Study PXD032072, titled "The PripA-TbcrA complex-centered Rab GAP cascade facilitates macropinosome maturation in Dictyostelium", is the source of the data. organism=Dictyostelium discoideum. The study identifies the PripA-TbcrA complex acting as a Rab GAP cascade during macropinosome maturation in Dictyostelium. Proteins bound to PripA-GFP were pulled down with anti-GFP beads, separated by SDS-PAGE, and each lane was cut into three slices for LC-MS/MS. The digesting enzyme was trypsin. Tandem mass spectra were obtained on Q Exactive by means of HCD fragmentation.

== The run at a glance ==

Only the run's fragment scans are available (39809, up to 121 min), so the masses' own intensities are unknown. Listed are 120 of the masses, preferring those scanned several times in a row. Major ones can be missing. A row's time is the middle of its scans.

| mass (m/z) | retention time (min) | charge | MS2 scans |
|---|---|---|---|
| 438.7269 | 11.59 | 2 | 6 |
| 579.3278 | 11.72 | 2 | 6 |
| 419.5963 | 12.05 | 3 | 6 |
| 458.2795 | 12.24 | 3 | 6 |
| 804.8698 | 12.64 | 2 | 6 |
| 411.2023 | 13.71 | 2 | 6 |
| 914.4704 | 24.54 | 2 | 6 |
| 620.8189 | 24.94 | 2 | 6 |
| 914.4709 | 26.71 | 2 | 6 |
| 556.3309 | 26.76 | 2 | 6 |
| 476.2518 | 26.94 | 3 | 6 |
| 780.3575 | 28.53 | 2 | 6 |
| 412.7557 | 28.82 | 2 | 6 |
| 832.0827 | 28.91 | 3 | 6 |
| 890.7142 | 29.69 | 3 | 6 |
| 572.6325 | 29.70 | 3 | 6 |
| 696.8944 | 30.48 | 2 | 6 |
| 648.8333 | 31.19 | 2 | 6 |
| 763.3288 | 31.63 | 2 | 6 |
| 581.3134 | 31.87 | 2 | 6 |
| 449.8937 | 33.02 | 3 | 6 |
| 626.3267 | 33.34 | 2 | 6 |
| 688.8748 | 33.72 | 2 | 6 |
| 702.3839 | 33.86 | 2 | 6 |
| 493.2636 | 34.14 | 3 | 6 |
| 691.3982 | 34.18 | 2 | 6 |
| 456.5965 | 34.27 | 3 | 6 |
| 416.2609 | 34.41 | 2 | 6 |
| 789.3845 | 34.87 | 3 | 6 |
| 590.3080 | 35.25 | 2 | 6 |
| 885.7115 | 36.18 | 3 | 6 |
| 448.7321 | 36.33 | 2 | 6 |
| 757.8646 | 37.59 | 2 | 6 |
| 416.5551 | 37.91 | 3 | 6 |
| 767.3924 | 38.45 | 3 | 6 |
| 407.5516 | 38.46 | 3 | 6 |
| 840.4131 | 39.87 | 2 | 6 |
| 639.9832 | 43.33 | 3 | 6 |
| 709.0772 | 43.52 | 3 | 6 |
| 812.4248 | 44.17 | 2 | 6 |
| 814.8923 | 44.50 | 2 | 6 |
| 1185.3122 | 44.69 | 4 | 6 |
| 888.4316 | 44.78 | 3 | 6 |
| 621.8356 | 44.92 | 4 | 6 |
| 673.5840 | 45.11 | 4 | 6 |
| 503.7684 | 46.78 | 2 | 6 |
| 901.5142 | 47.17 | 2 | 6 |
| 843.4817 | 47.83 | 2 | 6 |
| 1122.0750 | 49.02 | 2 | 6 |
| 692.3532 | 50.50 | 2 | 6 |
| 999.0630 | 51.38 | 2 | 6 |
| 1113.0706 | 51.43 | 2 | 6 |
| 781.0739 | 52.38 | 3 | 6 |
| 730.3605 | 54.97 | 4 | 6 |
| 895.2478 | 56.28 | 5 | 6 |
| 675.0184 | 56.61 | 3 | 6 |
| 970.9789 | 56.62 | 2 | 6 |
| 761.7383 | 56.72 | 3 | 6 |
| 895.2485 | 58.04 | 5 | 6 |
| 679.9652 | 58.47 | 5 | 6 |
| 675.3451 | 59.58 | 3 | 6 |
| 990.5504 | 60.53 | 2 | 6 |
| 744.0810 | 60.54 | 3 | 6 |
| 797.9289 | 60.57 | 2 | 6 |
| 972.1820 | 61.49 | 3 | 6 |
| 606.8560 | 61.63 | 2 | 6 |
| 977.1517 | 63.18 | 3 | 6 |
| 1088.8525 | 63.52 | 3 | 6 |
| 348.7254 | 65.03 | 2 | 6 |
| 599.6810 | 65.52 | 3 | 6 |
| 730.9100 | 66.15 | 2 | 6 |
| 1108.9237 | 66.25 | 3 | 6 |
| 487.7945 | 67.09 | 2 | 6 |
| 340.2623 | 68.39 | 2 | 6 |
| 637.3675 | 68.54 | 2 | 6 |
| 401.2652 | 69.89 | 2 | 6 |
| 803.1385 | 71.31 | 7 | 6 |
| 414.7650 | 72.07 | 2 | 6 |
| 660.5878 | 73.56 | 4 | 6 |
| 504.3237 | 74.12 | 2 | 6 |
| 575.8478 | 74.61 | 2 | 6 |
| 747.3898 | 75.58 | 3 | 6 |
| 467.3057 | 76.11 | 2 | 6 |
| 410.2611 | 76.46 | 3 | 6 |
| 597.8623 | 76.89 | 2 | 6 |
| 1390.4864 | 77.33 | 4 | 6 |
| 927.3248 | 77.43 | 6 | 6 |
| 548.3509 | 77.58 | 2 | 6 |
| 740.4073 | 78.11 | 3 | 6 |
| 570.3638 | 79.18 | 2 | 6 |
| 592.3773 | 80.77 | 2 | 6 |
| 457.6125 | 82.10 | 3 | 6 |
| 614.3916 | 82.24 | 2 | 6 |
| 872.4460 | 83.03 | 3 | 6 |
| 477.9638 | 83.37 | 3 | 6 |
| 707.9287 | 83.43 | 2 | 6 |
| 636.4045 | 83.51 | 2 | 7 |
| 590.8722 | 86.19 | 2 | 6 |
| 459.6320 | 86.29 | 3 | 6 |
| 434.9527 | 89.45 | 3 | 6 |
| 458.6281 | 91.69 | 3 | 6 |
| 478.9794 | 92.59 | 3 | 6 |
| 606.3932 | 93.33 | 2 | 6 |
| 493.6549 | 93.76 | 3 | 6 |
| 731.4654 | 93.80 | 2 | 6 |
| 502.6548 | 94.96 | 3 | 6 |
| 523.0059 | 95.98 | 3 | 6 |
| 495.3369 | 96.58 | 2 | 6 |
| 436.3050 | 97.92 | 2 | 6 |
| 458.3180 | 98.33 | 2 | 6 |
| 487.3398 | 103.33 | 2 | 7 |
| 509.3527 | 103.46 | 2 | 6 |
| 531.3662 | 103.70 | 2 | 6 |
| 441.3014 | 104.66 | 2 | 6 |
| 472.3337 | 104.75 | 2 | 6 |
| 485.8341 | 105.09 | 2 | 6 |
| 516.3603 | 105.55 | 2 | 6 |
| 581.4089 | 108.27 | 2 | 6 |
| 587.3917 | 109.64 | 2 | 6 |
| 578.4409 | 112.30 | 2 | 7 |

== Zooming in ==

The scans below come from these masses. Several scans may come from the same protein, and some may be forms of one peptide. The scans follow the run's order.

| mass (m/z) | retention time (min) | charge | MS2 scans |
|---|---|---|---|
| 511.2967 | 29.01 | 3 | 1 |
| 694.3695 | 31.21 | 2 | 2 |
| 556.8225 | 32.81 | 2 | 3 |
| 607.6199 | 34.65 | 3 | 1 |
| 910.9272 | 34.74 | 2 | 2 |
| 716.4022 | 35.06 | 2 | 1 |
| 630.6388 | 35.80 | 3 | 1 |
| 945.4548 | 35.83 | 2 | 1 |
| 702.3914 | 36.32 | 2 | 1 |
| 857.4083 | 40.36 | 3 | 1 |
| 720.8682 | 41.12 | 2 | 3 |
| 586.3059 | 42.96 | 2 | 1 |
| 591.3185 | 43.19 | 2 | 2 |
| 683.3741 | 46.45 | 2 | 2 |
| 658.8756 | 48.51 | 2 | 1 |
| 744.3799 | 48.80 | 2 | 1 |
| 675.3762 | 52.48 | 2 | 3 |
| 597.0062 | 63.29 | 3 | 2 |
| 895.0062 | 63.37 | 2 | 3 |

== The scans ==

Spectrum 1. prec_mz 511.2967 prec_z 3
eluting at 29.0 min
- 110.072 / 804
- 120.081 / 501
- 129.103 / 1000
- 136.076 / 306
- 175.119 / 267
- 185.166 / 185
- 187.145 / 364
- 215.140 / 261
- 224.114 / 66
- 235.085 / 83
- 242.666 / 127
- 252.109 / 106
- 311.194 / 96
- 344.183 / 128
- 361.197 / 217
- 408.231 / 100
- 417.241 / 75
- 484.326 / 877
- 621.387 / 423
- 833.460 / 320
Assignment: KTLELNPDHPIVR [probable]
Protein: Heat shock cognate 90 kDa protein (hspD, P54651)
Peak annotations: 110.07 is Imm-H; 175.12 is y1+; 187.15 is internal TL-CO; 215.14 is internal TL; 242.67 is y4++; 311.19 is y5++; 344.18 is internal TLE; 408.23 is y7-H2O++; 417.24 is y7++; 484.33 is y4+; 621.39 is y5+; 833.46 is y7+

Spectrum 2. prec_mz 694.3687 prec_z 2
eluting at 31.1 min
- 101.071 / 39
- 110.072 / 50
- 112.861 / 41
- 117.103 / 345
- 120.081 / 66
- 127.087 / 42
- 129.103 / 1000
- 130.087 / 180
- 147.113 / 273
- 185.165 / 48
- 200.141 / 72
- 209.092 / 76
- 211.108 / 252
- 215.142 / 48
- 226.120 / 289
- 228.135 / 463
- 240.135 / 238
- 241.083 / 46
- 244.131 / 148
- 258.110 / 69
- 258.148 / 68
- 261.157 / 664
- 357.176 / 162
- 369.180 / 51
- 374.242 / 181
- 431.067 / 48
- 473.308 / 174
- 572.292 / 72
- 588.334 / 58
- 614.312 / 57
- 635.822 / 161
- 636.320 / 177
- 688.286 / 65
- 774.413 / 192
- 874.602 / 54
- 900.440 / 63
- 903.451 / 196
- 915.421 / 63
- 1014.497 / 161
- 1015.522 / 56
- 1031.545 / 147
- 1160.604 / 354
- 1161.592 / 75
Assignment: VQEKEWDVLNK [confident]
Protein: Heat shock cognate 90 kDa protein (hspD, P54651)
Peak annotations: 101.07 is Imm-Q; 129.10 is y1-H2O+; 130.09 is y1-NH3+; 147.11 is y1+; 200.14 is a2+; 211.11 is b2-NH3+; 228.14 is b2+; 244.13 is y2-NH3+; 258.11 is internal QE; 261.16 is y2+; 357.18 is b3+; 374.24 is y3+; 473.31 is y4+; 572.29 is y9-NH3++; 588.33 is y5+; 614.31 is b5+; 635.82 is y10-H2O++; 636.32 is y10-NH3++; 774.41 is y6+; 903.45 is y7+; 915.42 is b7+; 1014.50 is b8+; 1031.55 is y8+; 1160.60 is y9+

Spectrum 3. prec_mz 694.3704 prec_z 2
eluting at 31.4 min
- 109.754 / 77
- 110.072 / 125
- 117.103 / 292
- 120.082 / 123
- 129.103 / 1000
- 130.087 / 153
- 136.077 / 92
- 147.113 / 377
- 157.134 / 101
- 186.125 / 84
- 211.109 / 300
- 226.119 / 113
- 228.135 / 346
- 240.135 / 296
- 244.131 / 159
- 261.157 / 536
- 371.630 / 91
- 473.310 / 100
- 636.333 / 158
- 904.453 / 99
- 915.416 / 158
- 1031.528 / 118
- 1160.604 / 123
The same precursor as scan 2 and at about the same time. The peaks in common include that scan's b2+, b7+, y1+, y2+, y4+ and y9+.
Assignment: VQEKEWDVLNK [probable]
Protein: Heat shock cognate 90 kDa protein (hspD, P54651)
Peak annotations: 129.10 is y1-H2O+; 130.09 is y1-NH3+; 147.11 is y1+; 211.11 is b2-NH3+; 228.14 is b2+; 244.13 is y2-NH3+; 261.16 is y2+; 473.31 is y4+; 915.42 is b7+; 1160.60 is y9+

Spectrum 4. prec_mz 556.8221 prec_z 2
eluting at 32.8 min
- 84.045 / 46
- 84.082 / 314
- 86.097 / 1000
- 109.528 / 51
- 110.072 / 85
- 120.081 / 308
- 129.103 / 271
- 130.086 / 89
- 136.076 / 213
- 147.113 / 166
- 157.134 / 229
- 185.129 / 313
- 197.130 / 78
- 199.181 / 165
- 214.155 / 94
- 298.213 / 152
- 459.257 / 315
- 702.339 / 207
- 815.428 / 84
Assignment: AILIGGEPGTGK [probable]
Protein: RuvB-like helicase 2 (rvb2, Q54UW5)
Peak annotations: 84.05 is Imm-E-H2O; 84.08 is Imm-K-NH3; 86.10 is Imm-L/I; 129.10 is y1-H2O+; 130.09 is y1-NH3+; 147.11 is y1+; 157.13 is a2+; 185.13 is b2+; 298.21 is b3+; 459.26 is y5+; 702.34 is y8+; 815.43 is y9+

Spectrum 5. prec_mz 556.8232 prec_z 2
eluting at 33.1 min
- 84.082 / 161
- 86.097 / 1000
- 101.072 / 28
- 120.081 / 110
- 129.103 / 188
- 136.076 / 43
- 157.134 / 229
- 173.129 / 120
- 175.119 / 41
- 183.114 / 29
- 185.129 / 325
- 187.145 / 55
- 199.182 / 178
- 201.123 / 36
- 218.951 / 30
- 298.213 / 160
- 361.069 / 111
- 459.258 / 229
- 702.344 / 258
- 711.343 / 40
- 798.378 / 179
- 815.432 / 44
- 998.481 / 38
Same precursor as scan 4 and at about the same time. Recurring here: scan 4's b2+, b3+, y5+, y8+ and y9+.
Assignment: AILIGGEPGTGK [probable]
Protein: RuvB-like helicase 2 (rvb2, Q54UW5)
Peak annotations: 84.08 is Imm-K-NH3; 86.10 is Imm-L/I; 129.10 is y1-H2O+; 157.13 is a2+; 185.13 is b2+; 298.21 is b3+; 459.26 is y5+; 702.34 is y8+; 815.43 is y9+

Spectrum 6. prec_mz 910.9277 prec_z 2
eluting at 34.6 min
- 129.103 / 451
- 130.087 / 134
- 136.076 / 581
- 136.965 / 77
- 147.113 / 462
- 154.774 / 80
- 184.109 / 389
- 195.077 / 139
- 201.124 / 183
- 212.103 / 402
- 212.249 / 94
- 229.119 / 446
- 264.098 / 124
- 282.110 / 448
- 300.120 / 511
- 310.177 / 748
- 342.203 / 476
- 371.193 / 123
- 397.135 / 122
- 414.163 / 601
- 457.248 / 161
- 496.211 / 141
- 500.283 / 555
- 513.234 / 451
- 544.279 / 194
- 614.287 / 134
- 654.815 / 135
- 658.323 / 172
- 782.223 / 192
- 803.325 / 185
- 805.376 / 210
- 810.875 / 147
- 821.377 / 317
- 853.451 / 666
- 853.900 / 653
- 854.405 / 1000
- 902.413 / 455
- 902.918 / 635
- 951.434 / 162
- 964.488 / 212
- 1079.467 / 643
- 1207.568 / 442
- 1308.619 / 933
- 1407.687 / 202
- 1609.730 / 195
Assignment: NPSDVTKEEYNSFYK [confident]
Protein: Heat shock cognate 90 kDa protein (hspD, P54651)
Peak annotations: 129.10 is y1-H2O+; 130.09 is y1-NH3+; 136.08 is Imm-Y; 147.11 is y1+; 184.11 is a2+; 195.08 is b2-NH3+; 201.12 is internal VT; 212.10 is b2+; 282.11 is b3-NH3+; 300.12 is internal PSD; 310.18 is y2+; 397.14 is b4-NH3+; 414.16 is b4+; 457.25 is y3+; 496.21 is b5-NH3+; 513.23 is b5+; 544.28 is y4+; 614.29 is b6+; 654.82 is y10++; 658.32 is y5+; 805.38 is y13++; 821.38 is y6+; 853.90 is y14++; 854.41 is y14++ M+1; 902.41 is precursor-NH3++; 902.92 is precursor-NH3++ M+1; 1079.47 is y8+; 1207.57 is y9+; 1308.62 is y10+; 1407.69 is y11+; 1609.73 is y13+

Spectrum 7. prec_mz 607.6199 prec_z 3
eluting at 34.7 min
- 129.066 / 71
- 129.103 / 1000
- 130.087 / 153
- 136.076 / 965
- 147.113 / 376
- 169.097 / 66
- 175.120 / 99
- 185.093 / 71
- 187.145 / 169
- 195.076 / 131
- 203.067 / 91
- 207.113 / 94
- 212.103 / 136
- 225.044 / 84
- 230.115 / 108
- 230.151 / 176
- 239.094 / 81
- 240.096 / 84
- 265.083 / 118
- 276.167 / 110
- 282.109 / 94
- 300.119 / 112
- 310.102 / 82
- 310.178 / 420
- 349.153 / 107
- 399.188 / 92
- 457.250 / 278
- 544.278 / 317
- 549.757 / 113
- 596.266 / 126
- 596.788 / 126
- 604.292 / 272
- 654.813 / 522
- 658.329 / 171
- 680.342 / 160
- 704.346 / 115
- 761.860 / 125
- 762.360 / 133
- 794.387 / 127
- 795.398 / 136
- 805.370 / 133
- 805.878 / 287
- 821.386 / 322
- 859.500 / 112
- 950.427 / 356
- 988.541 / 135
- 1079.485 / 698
The same neutral mass as scan 6, at another charge and at about the same time. Shared peaks include that scan's y2+, y3+, y4+, y5+, y6+, y8+, y10++ and y13++.
Assignment: NPSDVTKEEYNSFYK [confident]
Protein: Heat shock cognate 90 kDa protein (hspD, P54651)
Peak annotations: 129.10 is y1-H2O+; 130.09 is y1-NH3+; 136.08 is Imm-Y; 147.11 is y1+; 185.09 is internal PS; 195.08 is b2-NH3+; 203.07 is internal SD; 212.10 is b2+; 230.15 is internal TK; 282.11 is b3-NH3+; 300.12 is internal PSD; 310.18 is y2+; 349.15 is internal NSF; 399.19 is internal PSDV; 457.25 is y3+; 544.28 is y4+; 596.27 is b6-H2O+; 604.29 is y9++; 654.81 is y10++; 658.33 is y5+; 704.35 is y11++; 761.86 is y12++; 762.36 is y12++ M+1; 805.37 is y13++; 821.39 is y6+; 950.43 is y7+; 1079.49 is y8+

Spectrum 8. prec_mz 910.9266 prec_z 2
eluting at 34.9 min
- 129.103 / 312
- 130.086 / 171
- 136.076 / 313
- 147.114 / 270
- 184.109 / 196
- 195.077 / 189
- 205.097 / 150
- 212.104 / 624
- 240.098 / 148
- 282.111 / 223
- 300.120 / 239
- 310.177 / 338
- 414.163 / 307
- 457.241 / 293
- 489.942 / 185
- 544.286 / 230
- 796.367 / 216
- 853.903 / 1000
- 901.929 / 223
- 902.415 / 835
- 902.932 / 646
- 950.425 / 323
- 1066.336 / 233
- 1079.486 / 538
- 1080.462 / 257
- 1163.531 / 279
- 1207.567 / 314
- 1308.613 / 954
The same neutral mass as scan 7, in a different charge state and at about the same time. The peaks in common include that scan's b2+, y1+, y2+, y3+, y4+, y7+ and y8+.
Assignment: NPSDVTKEEYNSFYK [confident]
Protein: Heat shock cognate 90 kDa protein (hspD, P54651)
Peak annotations: 129.10 is y1-H2O+; 130.09 is y1-NH3+; 136.08 is Imm-Y; 147.11 is y1+; 184.11 is a2+; 195.08 is b2-NH3+; 212.10 is b2+; 282.11 is b3-NH3+; 300.12 is internal PSD; 310.18 is y2+; 414.16 is b4+; 457.24 is y3+; 544.29 is y4+; 796.37 is y13-H2O++; 853.90 is y14++; 901.93 is precursor-H2O++; 902.42 is precursor-NH3++; 950.43 is y7+; 1079.49 is y8+; 1163.53 is b10+; 1207.57 is y9+; 1308.61 is y10+

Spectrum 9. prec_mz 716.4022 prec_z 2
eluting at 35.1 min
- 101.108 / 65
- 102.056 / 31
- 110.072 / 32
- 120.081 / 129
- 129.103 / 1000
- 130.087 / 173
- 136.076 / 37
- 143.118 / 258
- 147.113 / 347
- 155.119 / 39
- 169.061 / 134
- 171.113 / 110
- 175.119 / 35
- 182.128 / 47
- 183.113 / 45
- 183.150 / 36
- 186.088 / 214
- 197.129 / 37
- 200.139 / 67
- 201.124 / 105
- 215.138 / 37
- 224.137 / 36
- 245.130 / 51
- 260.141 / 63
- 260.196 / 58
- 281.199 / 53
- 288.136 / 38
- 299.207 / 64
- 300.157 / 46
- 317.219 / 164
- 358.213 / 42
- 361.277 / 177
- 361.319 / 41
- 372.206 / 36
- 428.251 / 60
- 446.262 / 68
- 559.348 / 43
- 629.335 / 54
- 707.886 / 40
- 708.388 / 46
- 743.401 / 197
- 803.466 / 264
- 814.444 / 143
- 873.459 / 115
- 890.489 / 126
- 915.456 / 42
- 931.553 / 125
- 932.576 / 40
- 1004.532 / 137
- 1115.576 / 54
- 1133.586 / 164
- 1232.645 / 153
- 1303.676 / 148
Assignment: KAVENSPFIEGLK [confident]
Protein: Heat shock cognate 90 kDa protein (hspD, P54651)
Peak annotations: 101.11 is a1+; 102.06 is Imm-E; 120.08 is Imm-F; 129.10 is y1-H2O+; 130.09 is y1-NH3+; 143.12 is internal AV-CO; 147.11 is y1+; 171.11 is internal AV; 182.13 is b2-H2O+; 183.11 is b2-NH3+; 200.14 is b2+; 245.13 is internal PF; 260.20 is y2+; 281.20 is b3-H2O+; 299.21 is b3+; 300.16 is internal AVE; 317.22 is y3+; 358.21 is internal PFI; 428.25 is b4+; 446.26 is y4+; 559.35 is y5+; 629.34 is b6+; 707.89 is precursor-NH3++; 708.39 is precursor-NH3++ M+1; 803.47 is y7+; 873.46 is b8+; 890.49 is y8+; 1004.53 is y9+; 1115.58 is b10+; 1133.59 is y10+; 1232.65 is y11+; 1303.68 is y12+

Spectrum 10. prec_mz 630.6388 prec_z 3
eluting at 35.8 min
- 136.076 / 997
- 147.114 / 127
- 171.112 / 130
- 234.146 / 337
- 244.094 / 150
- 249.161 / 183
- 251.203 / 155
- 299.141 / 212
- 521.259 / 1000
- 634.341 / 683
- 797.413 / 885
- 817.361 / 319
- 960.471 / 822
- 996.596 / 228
Assignment: MKEGQNEIYYITGESK [probable]
Protein: Heat shock cognate 90 kDa protein (hspD, P54651)
Peak annotations: 136.08 is Imm-Y; 147.11 is y1+; 234.15 is y2+; 244.09 is internal NE; 521.26 is y5+; 634.34 is y6+; 797.41 is y7+; 817.36 is b7+; 960.47 is y8+

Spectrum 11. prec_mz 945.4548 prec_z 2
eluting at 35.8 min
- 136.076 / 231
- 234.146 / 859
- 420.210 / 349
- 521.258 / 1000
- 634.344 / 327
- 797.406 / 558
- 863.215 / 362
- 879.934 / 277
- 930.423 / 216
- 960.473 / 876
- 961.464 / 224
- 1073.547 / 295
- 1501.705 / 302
The same neutral mass as scan 10, in a different charge state and at about the same time. The peaks in common include scan 10's y2+, y5+, y6+, y7+ and y8+.
Assignment: MKEGQNEIYYITGESK [confident]
Protein: Heat shock cognate 90 kDa protein (hspD, P54651)
Peak annotations: 136.08 is Imm-Y; 234.15 is y2+; 420.21 is y4+; 521.26 is y5+; 634.34 is y6+; 797.41 is y7+; 879.93 is y15++; 960.47 is y8+; 1073.55 is y9+; 1501.71 is y13+

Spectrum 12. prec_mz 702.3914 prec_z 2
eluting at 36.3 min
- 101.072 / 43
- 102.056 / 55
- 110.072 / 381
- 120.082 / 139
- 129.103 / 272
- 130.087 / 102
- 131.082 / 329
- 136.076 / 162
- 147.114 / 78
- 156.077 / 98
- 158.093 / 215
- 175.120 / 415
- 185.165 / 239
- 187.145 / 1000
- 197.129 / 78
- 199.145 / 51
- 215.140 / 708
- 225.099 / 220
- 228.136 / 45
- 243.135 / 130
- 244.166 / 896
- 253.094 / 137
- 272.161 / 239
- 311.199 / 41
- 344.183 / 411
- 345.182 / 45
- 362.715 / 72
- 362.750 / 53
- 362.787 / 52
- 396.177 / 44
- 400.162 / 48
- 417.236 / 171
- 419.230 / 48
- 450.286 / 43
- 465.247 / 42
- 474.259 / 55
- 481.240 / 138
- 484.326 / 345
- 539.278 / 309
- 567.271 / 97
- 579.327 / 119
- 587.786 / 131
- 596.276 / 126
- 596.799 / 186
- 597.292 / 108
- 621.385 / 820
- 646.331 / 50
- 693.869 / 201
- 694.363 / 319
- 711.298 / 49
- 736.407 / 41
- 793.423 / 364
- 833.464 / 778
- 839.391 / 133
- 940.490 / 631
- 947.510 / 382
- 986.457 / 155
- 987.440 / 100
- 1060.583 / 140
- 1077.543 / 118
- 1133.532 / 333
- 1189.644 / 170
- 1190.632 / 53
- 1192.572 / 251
Against scan 1, the neutral mass is about 128.10 Da lighter. Shared peaks include scan 1's y1+, y4+, y5+, y7+ and y7++.
Assignment: TLELNPDHPIVR [confident]
Protein: Heat shock cognate 90 kDa protein (hspD, P54651)
Peak annotations: 102.06 is Imm-E; 110.07 is Imm-H; 158.09 is y1-NH3+; 175.12 is y1+; 187.15 is a2+; 197.13 is b2-H2O+; 215.14 is b2+; 225.10 is internal DH-CO; 228.14 is internal LN; 243.14 is internal LE; 253.09 is internal DH; 344.18 is b3+; 417.24 is y7++; 474.26 is y8++; 484.33 is y4+; 621.39 is y5+; 693.87 is precursor-NH3++; 736.41 is y6+; 833.46 is y7+; 947.51 is y8+; 1060.58 is y9+; 1189.64 is y10+

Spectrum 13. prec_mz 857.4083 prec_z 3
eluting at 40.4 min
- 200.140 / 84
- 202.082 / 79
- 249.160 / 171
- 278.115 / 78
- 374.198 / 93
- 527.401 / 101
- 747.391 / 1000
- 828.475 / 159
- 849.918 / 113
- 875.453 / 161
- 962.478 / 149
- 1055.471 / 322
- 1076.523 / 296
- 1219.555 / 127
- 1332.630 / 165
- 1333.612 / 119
Assignment: YLKDYQDEYLYNSQPETTATK [probable]
Protein: RuvB-like helicase 2 (rvb2, Q54UW5)
Peak annotations: 202.08 is internal NS; 249.16 is a2+; 278.12 is internal YN; 374.20 is y7++; 747.39 is y7+; 875.45 is y8+; 962.48 is y9+; 1055.47 is b8+; 1076.52 is y10+

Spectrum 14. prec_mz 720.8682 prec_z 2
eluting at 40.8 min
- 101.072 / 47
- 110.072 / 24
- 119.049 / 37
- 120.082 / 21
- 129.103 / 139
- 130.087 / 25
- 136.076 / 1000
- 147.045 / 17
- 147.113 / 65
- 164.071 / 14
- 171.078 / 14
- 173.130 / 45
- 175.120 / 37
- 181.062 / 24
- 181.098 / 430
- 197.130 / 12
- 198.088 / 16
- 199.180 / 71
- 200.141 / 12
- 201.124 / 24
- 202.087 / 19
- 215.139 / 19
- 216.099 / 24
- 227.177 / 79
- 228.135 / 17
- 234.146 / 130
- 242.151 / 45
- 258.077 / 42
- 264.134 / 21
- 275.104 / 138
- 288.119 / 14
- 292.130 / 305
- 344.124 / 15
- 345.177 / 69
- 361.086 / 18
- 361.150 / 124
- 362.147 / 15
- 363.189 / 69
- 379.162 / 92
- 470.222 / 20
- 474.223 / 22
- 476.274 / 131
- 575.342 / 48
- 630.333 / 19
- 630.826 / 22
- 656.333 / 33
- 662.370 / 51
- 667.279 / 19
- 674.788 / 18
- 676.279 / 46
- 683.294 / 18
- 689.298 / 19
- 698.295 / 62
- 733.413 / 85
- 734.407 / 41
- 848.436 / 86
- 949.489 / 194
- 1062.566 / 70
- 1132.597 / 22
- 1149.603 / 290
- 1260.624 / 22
Assignment: YQSLTDASVLESK [confident]
Protein: Heat shock cognate 90 kDa protein (hspD, P54651)
Peak annotations: 101.07 is Imm-Q; 129.10 is y1-H2O+; 130.09 is y1-NH3+; 136.08 is Imm-Y; 147.11 is y1+; 173.13 is internal SL-CO; 197.13 is internal LT-H2O; 198.09 is internal QS-H2O; 201.12 is internal SL; 215.14 is internal LT; 216.10 is internal QS; 234.15 is y2+; 264.13 is a2+; 275.10 is b2-NH3+; 288.12 is internal TDA; 292.13 is b2+; 345.18 is y3-H2O+; 361.15 is b3-H2O+; 363.19 is y3+; 379.16 is b3+; 476.27 is y4+; 575.34 is y5+; 630.33 is y12-H2O++; 630.83 is y12-NH3++; 662.37 is y6+; 733.41 is y7+; 848.44 is y8+; 949.49 is y9+; 1062.57 is y10+; 1149.60 is y11+; 1260.62 is y12-NH3+

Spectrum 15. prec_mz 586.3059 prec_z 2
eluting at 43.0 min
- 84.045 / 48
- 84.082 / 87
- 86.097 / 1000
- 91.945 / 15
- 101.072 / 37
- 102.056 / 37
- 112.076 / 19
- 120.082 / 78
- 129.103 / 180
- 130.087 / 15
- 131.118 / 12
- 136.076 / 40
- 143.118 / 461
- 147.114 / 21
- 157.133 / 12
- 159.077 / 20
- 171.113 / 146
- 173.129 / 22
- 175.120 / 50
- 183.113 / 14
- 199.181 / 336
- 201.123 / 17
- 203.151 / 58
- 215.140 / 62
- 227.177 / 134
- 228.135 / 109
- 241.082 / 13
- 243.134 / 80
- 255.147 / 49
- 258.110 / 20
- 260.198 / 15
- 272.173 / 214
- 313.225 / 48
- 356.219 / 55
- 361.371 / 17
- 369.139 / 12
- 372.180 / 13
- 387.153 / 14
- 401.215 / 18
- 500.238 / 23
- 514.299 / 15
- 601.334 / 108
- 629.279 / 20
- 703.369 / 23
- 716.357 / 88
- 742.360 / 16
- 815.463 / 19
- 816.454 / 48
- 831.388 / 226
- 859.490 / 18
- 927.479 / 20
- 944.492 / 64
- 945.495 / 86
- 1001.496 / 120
Assignment: GLGIDDSLEPR [confident]
Protein: RuvB-like helicase 2 (rvb2, Q54UW5)
Peak annotations: 84.05 is Imm-E-H2O; 86.10 is Imm-L/I; 102.06 is Imm-E; 143.12 is a2+; 171.11 is b2+; 173.13 is internal SL-CO; 175.12 is y1+; 183.11 is internal SL-H2O; 201.12 is internal SL; 215.14 is internal LE-CO; 228.14 is b3+; 243.13 is internal LE; 255.15 is y2-NH3+; 272.17 is y2+; 401.22 is y3+; 514.30 is y4+; 601.33 is y5+; 716.36 is y6+; 831.39 is y7+; 1001.50 is y9+

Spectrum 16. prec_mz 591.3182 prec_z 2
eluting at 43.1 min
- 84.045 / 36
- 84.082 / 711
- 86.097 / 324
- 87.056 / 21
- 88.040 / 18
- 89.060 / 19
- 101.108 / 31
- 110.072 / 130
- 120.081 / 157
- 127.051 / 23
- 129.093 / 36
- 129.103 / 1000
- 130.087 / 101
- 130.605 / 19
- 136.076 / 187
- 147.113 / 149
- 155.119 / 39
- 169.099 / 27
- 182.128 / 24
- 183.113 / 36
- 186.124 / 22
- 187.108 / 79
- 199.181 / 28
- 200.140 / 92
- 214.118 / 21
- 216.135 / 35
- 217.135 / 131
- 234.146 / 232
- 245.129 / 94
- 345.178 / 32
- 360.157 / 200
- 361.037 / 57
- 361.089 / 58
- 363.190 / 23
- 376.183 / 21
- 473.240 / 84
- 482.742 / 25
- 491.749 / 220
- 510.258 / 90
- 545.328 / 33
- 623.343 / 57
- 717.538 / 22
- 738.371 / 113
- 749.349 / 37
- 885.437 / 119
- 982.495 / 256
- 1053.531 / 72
Assignment: KAPFDLFESK [confident]
Protein: Heat shock cognate 90 kDa protein (hspD, P54651)
Peak annotations: 84.05 is Imm-E-H2O; 84.08 is Imm-K-NH3; 86.10 is Imm-L/I; 88.04 is Imm-D; 101.11 is a1+; 120.08 is Imm-F; 129.10 is y1-H2O+; 130.09 is y1-NH3+; 147.11 is y1+; 169.10 is internal AP; 182.13 is b2-H2O+; 183.11 is b2-NH3+; 200.14 is b2+; 216.14 is y2-H2O+; 217.14 is internal PF-CO; 234.15 is y2+; 245.13 is internal PF; 345.18 is y3-H2O+; 360.16 is internal PFD; 363.19 is y3+; 473.24 is internal PFDL; 482.74 is y8-H2O++; 491.75 is y8++; 510.26 is y4+; 623.34 is y5+; 738.37 is y6+; 749.35 is internal PFDLFE; 885.44 is y7+; 982.50 is y8+; 1053.53 is y9+

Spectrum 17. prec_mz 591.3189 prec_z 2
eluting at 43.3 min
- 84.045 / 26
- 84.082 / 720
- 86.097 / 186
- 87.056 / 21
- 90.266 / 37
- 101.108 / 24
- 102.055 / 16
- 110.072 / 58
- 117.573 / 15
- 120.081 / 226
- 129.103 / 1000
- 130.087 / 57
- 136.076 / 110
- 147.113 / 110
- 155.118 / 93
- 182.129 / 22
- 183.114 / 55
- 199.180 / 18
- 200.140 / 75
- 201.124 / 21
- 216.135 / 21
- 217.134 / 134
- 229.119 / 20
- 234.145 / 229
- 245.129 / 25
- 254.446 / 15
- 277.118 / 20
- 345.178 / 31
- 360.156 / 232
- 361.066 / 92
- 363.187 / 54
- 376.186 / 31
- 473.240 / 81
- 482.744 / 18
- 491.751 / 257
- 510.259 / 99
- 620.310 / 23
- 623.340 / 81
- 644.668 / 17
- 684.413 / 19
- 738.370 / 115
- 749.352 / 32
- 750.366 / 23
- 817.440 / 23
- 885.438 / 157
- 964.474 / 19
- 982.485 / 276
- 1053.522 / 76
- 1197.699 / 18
Same precursor as scan 16 and at about the same time. Shared peaks include that scan's y3+, y4+, y5+, y6+, y7+, y8+, y8++ and y9+.
Assignment: KAPFDLFESK [confident]
Protein: Heat shock cognate 90 kDa protein (hspD, P54651)
Peak annotations: 84.05 is Imm-E-H2O; 84.08 is Imm-K-NH3; 86.10 is Imm-L/I; 101.11 is a1+; 102.06 is Imm-E; 120.08 is Imm-F; 129.10 is y1-H2O+; 130.09 is y1-NH3+; 147.11 is y1+; 182.13 is b2-H2O+; 183.11 is b2-NH3+; 200.14 is b2+; 201.12 is internal DL-CO; 216.14 is y2-H2O+; 217.13 is internal PF-CO; 229.12 is internal DL; 234.15 is y2+; 245.13 is internal PF; 277.12 is internal FE; 345.18 is y3-H2O+; 360.16 is internal PFD; 363.19 is y3+; 376.19 is internal FDL; 473.24 is internal PFDL; 482.74 is y8-H2O++; 491.75 is y8++; 510.26 is y4+; 620.31 is internal PFDLF; 623.34 is y5+; 738.37 is y6+; 749.35 is internal PFDLFE; 885.44 is y7+; 964.47 is y8-H2O+; 982.49 is y8+; 1053.52 is y9+

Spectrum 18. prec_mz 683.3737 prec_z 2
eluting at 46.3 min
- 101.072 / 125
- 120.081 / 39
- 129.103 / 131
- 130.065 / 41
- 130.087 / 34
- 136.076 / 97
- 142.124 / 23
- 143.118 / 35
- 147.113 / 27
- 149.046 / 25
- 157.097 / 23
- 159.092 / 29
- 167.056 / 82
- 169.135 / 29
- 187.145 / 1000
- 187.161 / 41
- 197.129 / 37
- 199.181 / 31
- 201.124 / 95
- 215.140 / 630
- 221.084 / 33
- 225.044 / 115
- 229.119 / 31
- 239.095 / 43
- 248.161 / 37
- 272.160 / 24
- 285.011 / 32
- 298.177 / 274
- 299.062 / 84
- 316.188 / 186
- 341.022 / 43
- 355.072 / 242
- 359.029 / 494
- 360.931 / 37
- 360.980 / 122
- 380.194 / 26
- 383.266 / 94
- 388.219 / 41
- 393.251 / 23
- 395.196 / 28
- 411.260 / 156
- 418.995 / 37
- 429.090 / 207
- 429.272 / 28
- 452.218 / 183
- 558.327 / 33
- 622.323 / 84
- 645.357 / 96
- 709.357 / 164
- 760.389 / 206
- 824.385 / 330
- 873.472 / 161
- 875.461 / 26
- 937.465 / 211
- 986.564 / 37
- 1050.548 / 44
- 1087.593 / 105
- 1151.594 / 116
Assignment: TLTLIDSGIGM[Oxidation]TK [confident]
Protein: Heat shock cognate 90 kDa protein (hspD, P54651)
Peak annotations: 129.10 is y1-H2O+; 130.09 is y1-NH3+; 147.11 is y1+; 187.15 is a2+; 197.13 is b2-H2O+; 201.12 is internal ID-CO; 215.14 is b2+; 229.12 is internal ID; 248.16 is y2+; 298.18 is b3-H2O+; 316.19 is b3+; 388.22 is y4-CH4SO+; 395.20 is y3+; 411.26 is b4-H2O+; 429.27 is b4+; 452.22 is y4+; 558.33 is y6-CH4SO+; 622.32 is y6+; 645.36 is y7-CH4SO+; 709.36 is y7+; 760.39 is y8-CH4SO+; 824.39 is y8+; 873.47 is y9-CH4SO+; 937.47 is y9+; 1050.55 is y10+; 1151.59 is y11+

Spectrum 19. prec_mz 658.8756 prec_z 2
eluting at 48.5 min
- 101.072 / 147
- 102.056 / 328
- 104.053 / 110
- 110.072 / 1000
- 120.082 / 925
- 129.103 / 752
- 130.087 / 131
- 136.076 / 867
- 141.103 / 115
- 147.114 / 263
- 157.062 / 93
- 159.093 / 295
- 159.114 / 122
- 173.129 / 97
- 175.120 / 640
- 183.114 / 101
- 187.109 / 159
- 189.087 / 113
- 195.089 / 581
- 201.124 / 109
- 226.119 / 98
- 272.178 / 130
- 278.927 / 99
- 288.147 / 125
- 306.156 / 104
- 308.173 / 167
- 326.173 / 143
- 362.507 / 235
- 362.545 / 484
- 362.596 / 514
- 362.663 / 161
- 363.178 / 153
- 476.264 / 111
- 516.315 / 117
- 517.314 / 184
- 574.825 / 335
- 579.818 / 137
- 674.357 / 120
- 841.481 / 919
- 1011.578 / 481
Assignment: APHGIPLDLLDR [confident]
Protein: RuvB-like helicase 2 (rvb2, Q54UW5)
Peak annotations: 110.07 is Imm-H; 141.10 is a2+; 175.12 is y1+; 288.15 is b3-H2O+; 306.16 is b3+; 308.17 is internal HGI; 326.17 is internal PLD; 363.18 is b4+; 476.26 is b5+; 516.32 is y4+; 574.83 is y10++; 841.48 is y7+; 1011.58 is y9+

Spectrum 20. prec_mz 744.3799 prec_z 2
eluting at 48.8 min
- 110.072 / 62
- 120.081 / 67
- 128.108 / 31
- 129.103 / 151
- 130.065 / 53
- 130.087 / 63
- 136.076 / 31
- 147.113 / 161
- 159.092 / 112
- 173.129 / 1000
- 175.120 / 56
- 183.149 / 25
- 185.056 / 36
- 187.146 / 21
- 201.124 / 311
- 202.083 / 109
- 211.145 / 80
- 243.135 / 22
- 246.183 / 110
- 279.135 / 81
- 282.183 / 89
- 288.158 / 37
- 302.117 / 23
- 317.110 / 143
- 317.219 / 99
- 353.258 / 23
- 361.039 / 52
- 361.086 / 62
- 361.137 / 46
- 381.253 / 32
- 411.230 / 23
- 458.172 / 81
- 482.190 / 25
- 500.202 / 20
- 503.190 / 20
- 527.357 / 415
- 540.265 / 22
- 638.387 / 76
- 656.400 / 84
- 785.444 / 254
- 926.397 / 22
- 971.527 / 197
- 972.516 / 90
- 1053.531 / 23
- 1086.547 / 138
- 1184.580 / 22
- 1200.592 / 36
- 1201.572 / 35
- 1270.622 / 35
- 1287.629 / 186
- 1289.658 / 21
Assignment: SISNDWEEPLAVK [confident]
Protein: Heat shock cognate 90 kDa protein (hspD, P54651)
Peak annotations: 129.10 is y1-H2O+; 130.09 is y1-NH3+; 147.11 is y1+; 159.09 is Imm-W; 173.13 is a2+; 183.15 is internal PL-CO; 201.12 is b2+; 202.08 is internal SN; 211.15 is internal PL; 246.18 is y2+; 282.18 is internal PLA; 288.16 is b3+; 302.12 is internal DW; 317.11 is internal SND; 317.22 is y3+; 381.25 is internal PLAV; 500.20 is b5-NH3+; 503.19 is internal SNDW; 527.36 is y5+; 638.39 is y6-H2O+; 656.40 is y6+; 785.44 is y7+; 971.53 is y8+; 1086.55 is y9+; 1200.59 is y10+; 1287.63 is y11+

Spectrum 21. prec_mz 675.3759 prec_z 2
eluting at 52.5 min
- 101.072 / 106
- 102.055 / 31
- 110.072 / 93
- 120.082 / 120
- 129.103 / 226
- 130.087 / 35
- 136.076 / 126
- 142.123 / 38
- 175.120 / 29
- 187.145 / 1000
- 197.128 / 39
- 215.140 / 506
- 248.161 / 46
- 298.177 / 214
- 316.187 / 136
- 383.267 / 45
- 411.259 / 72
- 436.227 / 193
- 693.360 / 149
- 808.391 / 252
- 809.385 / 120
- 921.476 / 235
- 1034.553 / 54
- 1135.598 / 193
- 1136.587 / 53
Relative to scan 18, this peptide measures about 16.00 Da lighter. Shared peaks include that scan's b2+, b3+ and y2+. Moved by the same mass: that scan's y4+ to 436.23, y7+ to 693.36, y8+ to 808.39, y9+ to 921.48, y10+ to 1034.55.
Assignment: TLTLIDSGIGMTK [confident]
Protein: Heat shock cognate 90 kDa protein (hspD, P54651)
Peak annotations: 129.10 is y1-H2O+; 130.09 is y1-NH3+; 187.15 is a2+; 197.13 is b2-H2O+; 215.14 is b2+; 248.16 is y2+; 298.18 is b3-H2O+; 316.19 is b3+; 411.26 is b4-H2O+; 436.23 is y4+; 693.36 is y7+; 808.39 is y8+; 921.48 is y9+; 1034.55 is y10+; 1135.60 is y11+

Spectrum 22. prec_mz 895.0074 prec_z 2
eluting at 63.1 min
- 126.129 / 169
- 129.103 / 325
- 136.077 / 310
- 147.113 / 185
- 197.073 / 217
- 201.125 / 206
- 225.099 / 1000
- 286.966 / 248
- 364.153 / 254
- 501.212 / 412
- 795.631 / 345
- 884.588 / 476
Assignment: HSEFIQYPISLLTIK [probable]
Protein: Heat shock cognate 90 kDa protein (hspD, P54651)
Peak annotations: 129.10 is y1-H2O+; 136.08 is Imm-Y; 147.11 is y1+; 201.13 is internal IS; 225.10 is b2+; 364.15 is internal SEF; 501.21 is b4+; 884.59 is y8+

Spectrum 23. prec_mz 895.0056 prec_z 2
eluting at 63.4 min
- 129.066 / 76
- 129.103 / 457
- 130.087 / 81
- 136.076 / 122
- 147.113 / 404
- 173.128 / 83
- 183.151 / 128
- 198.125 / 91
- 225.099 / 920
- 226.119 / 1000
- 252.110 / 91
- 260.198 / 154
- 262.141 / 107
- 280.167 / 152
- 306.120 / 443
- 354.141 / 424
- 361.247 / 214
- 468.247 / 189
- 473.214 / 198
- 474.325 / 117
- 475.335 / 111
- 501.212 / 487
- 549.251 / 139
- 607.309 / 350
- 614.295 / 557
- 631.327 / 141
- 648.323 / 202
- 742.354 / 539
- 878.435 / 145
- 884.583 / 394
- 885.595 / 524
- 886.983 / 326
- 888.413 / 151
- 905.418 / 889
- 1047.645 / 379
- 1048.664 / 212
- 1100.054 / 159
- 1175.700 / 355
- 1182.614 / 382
The same precursor as scan 22 and at about the same time. The peaks in common include scan 22's b2+, b4+, y1+ and y8+.
Assignment: HSEFIQYPISLLTIK [confident]
Protein: Heat shock cognate 90 kDa protein (hspD, P54651)
Peak annotations: 129.10 is y1-H2O+; 130.09 is y1-NH3+; 136.08 is Imm-Y; 147.11 is y1+; 225.10 is b2+; 260.20 is y2+; 354.14 is b3+; 361.25 is y3+; 473.21 is a4+; 474.33 is y4+; 501.21 is b4+; 614.30 is b5+; 742.35 is b6+; 884.58 is y8+; 905.42 is b7+; 1047.65 is y9+; 1175.70 is y10+

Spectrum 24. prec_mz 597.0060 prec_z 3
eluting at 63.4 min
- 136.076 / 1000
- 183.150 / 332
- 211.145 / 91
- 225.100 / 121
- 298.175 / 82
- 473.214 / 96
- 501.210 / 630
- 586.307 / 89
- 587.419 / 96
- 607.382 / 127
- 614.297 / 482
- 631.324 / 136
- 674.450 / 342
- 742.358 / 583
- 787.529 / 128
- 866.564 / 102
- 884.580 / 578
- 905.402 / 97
Same neutral mass as scan 23, at another charge and at about the same time. Recurring here: scan 23's b2+, b4+, b5+, b6+, b7+ and y8+.
Assignment: HSEFIQYPISLLTIK [confident]
Protein: Heat shock cognate 90 kDa protein (hspD, P54651)
Peak annotations: 136.08 is Imm-Y; 183.15 is internal PI-CO; 211.15 is internal PI; 225.10 is b2+; 298.18 is internal PIS; 473.21 is a4+; 501.21 is b4+; 587.42 is y5+; 614.30 is b5+; 674.45 is y6+; 742.36 is b6+; 787.53 is y7+; 866.56 is y8-H2O+; 884.58 is y8+; 905.40 is b7+

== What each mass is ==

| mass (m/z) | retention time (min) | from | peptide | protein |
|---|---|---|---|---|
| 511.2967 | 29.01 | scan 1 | KTLELNPDHPIVR | hspD |
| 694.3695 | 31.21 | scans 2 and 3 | VQEKEWDVLNK | hspD |
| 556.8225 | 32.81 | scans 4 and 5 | AILIGGEPGTGK | rvb2 |
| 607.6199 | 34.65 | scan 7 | NPSDVTKEEYNSFYK | hspD |
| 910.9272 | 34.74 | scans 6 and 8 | NPSDVTKEEYNSFYK | hspD |
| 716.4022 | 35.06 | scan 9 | KAVENSPFIEGLK | hspD |
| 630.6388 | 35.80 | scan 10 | MKEGQNEIYYITGESK | hspD |
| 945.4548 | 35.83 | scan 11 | MKEGQNEIYYITGESK | hspD |
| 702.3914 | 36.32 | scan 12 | TLELNPDHPIVR | hspD |
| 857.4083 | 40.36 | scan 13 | YLKDYQDEYLYNSQPETTATK | rvb2 |
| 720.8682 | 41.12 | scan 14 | YQSLTDASVLESK | hspD |
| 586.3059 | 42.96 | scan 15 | GLGIDDSLEPR | rvb2 |
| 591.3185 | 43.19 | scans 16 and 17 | KAPFDLFESK | hspD |
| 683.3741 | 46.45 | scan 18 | TLTLIDSGIGM[Oxidation]TK | hspD |
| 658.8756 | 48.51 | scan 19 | APHGIPLDLLDR | rvb2 |
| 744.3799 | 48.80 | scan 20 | SISNDWEEPLAVK | hspD |
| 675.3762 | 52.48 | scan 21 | TLTLIDSGIGMTK | hspD |
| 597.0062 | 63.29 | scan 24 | HSEFIQYPISLLTIK | hspD |
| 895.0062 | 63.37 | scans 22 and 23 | HSEFIQYPISLLTIK | hspD |

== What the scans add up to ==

- Scans 1, 2, 3, 6, 7, 8, 9, 10, 11, 12, 14, 16, 17, 18, 20, 21, 22, 23 and 24: 11 peptides of Heat shock cognate 90 kDa protein (hspD, P54651). These scans cover residues 50-62, 77-89, 200-214, 250-260, 268-295, 314-323, 452-480 and 600-612 of its 700 residues.
- Scans 4, 5, 13, 15 and 19: 4 peptides of RuvB-like helicase 2 (rvb2, Q54UW5). These scans cover residues 26-36, 68-79, 338-349 and 438-458 of its 469 residues.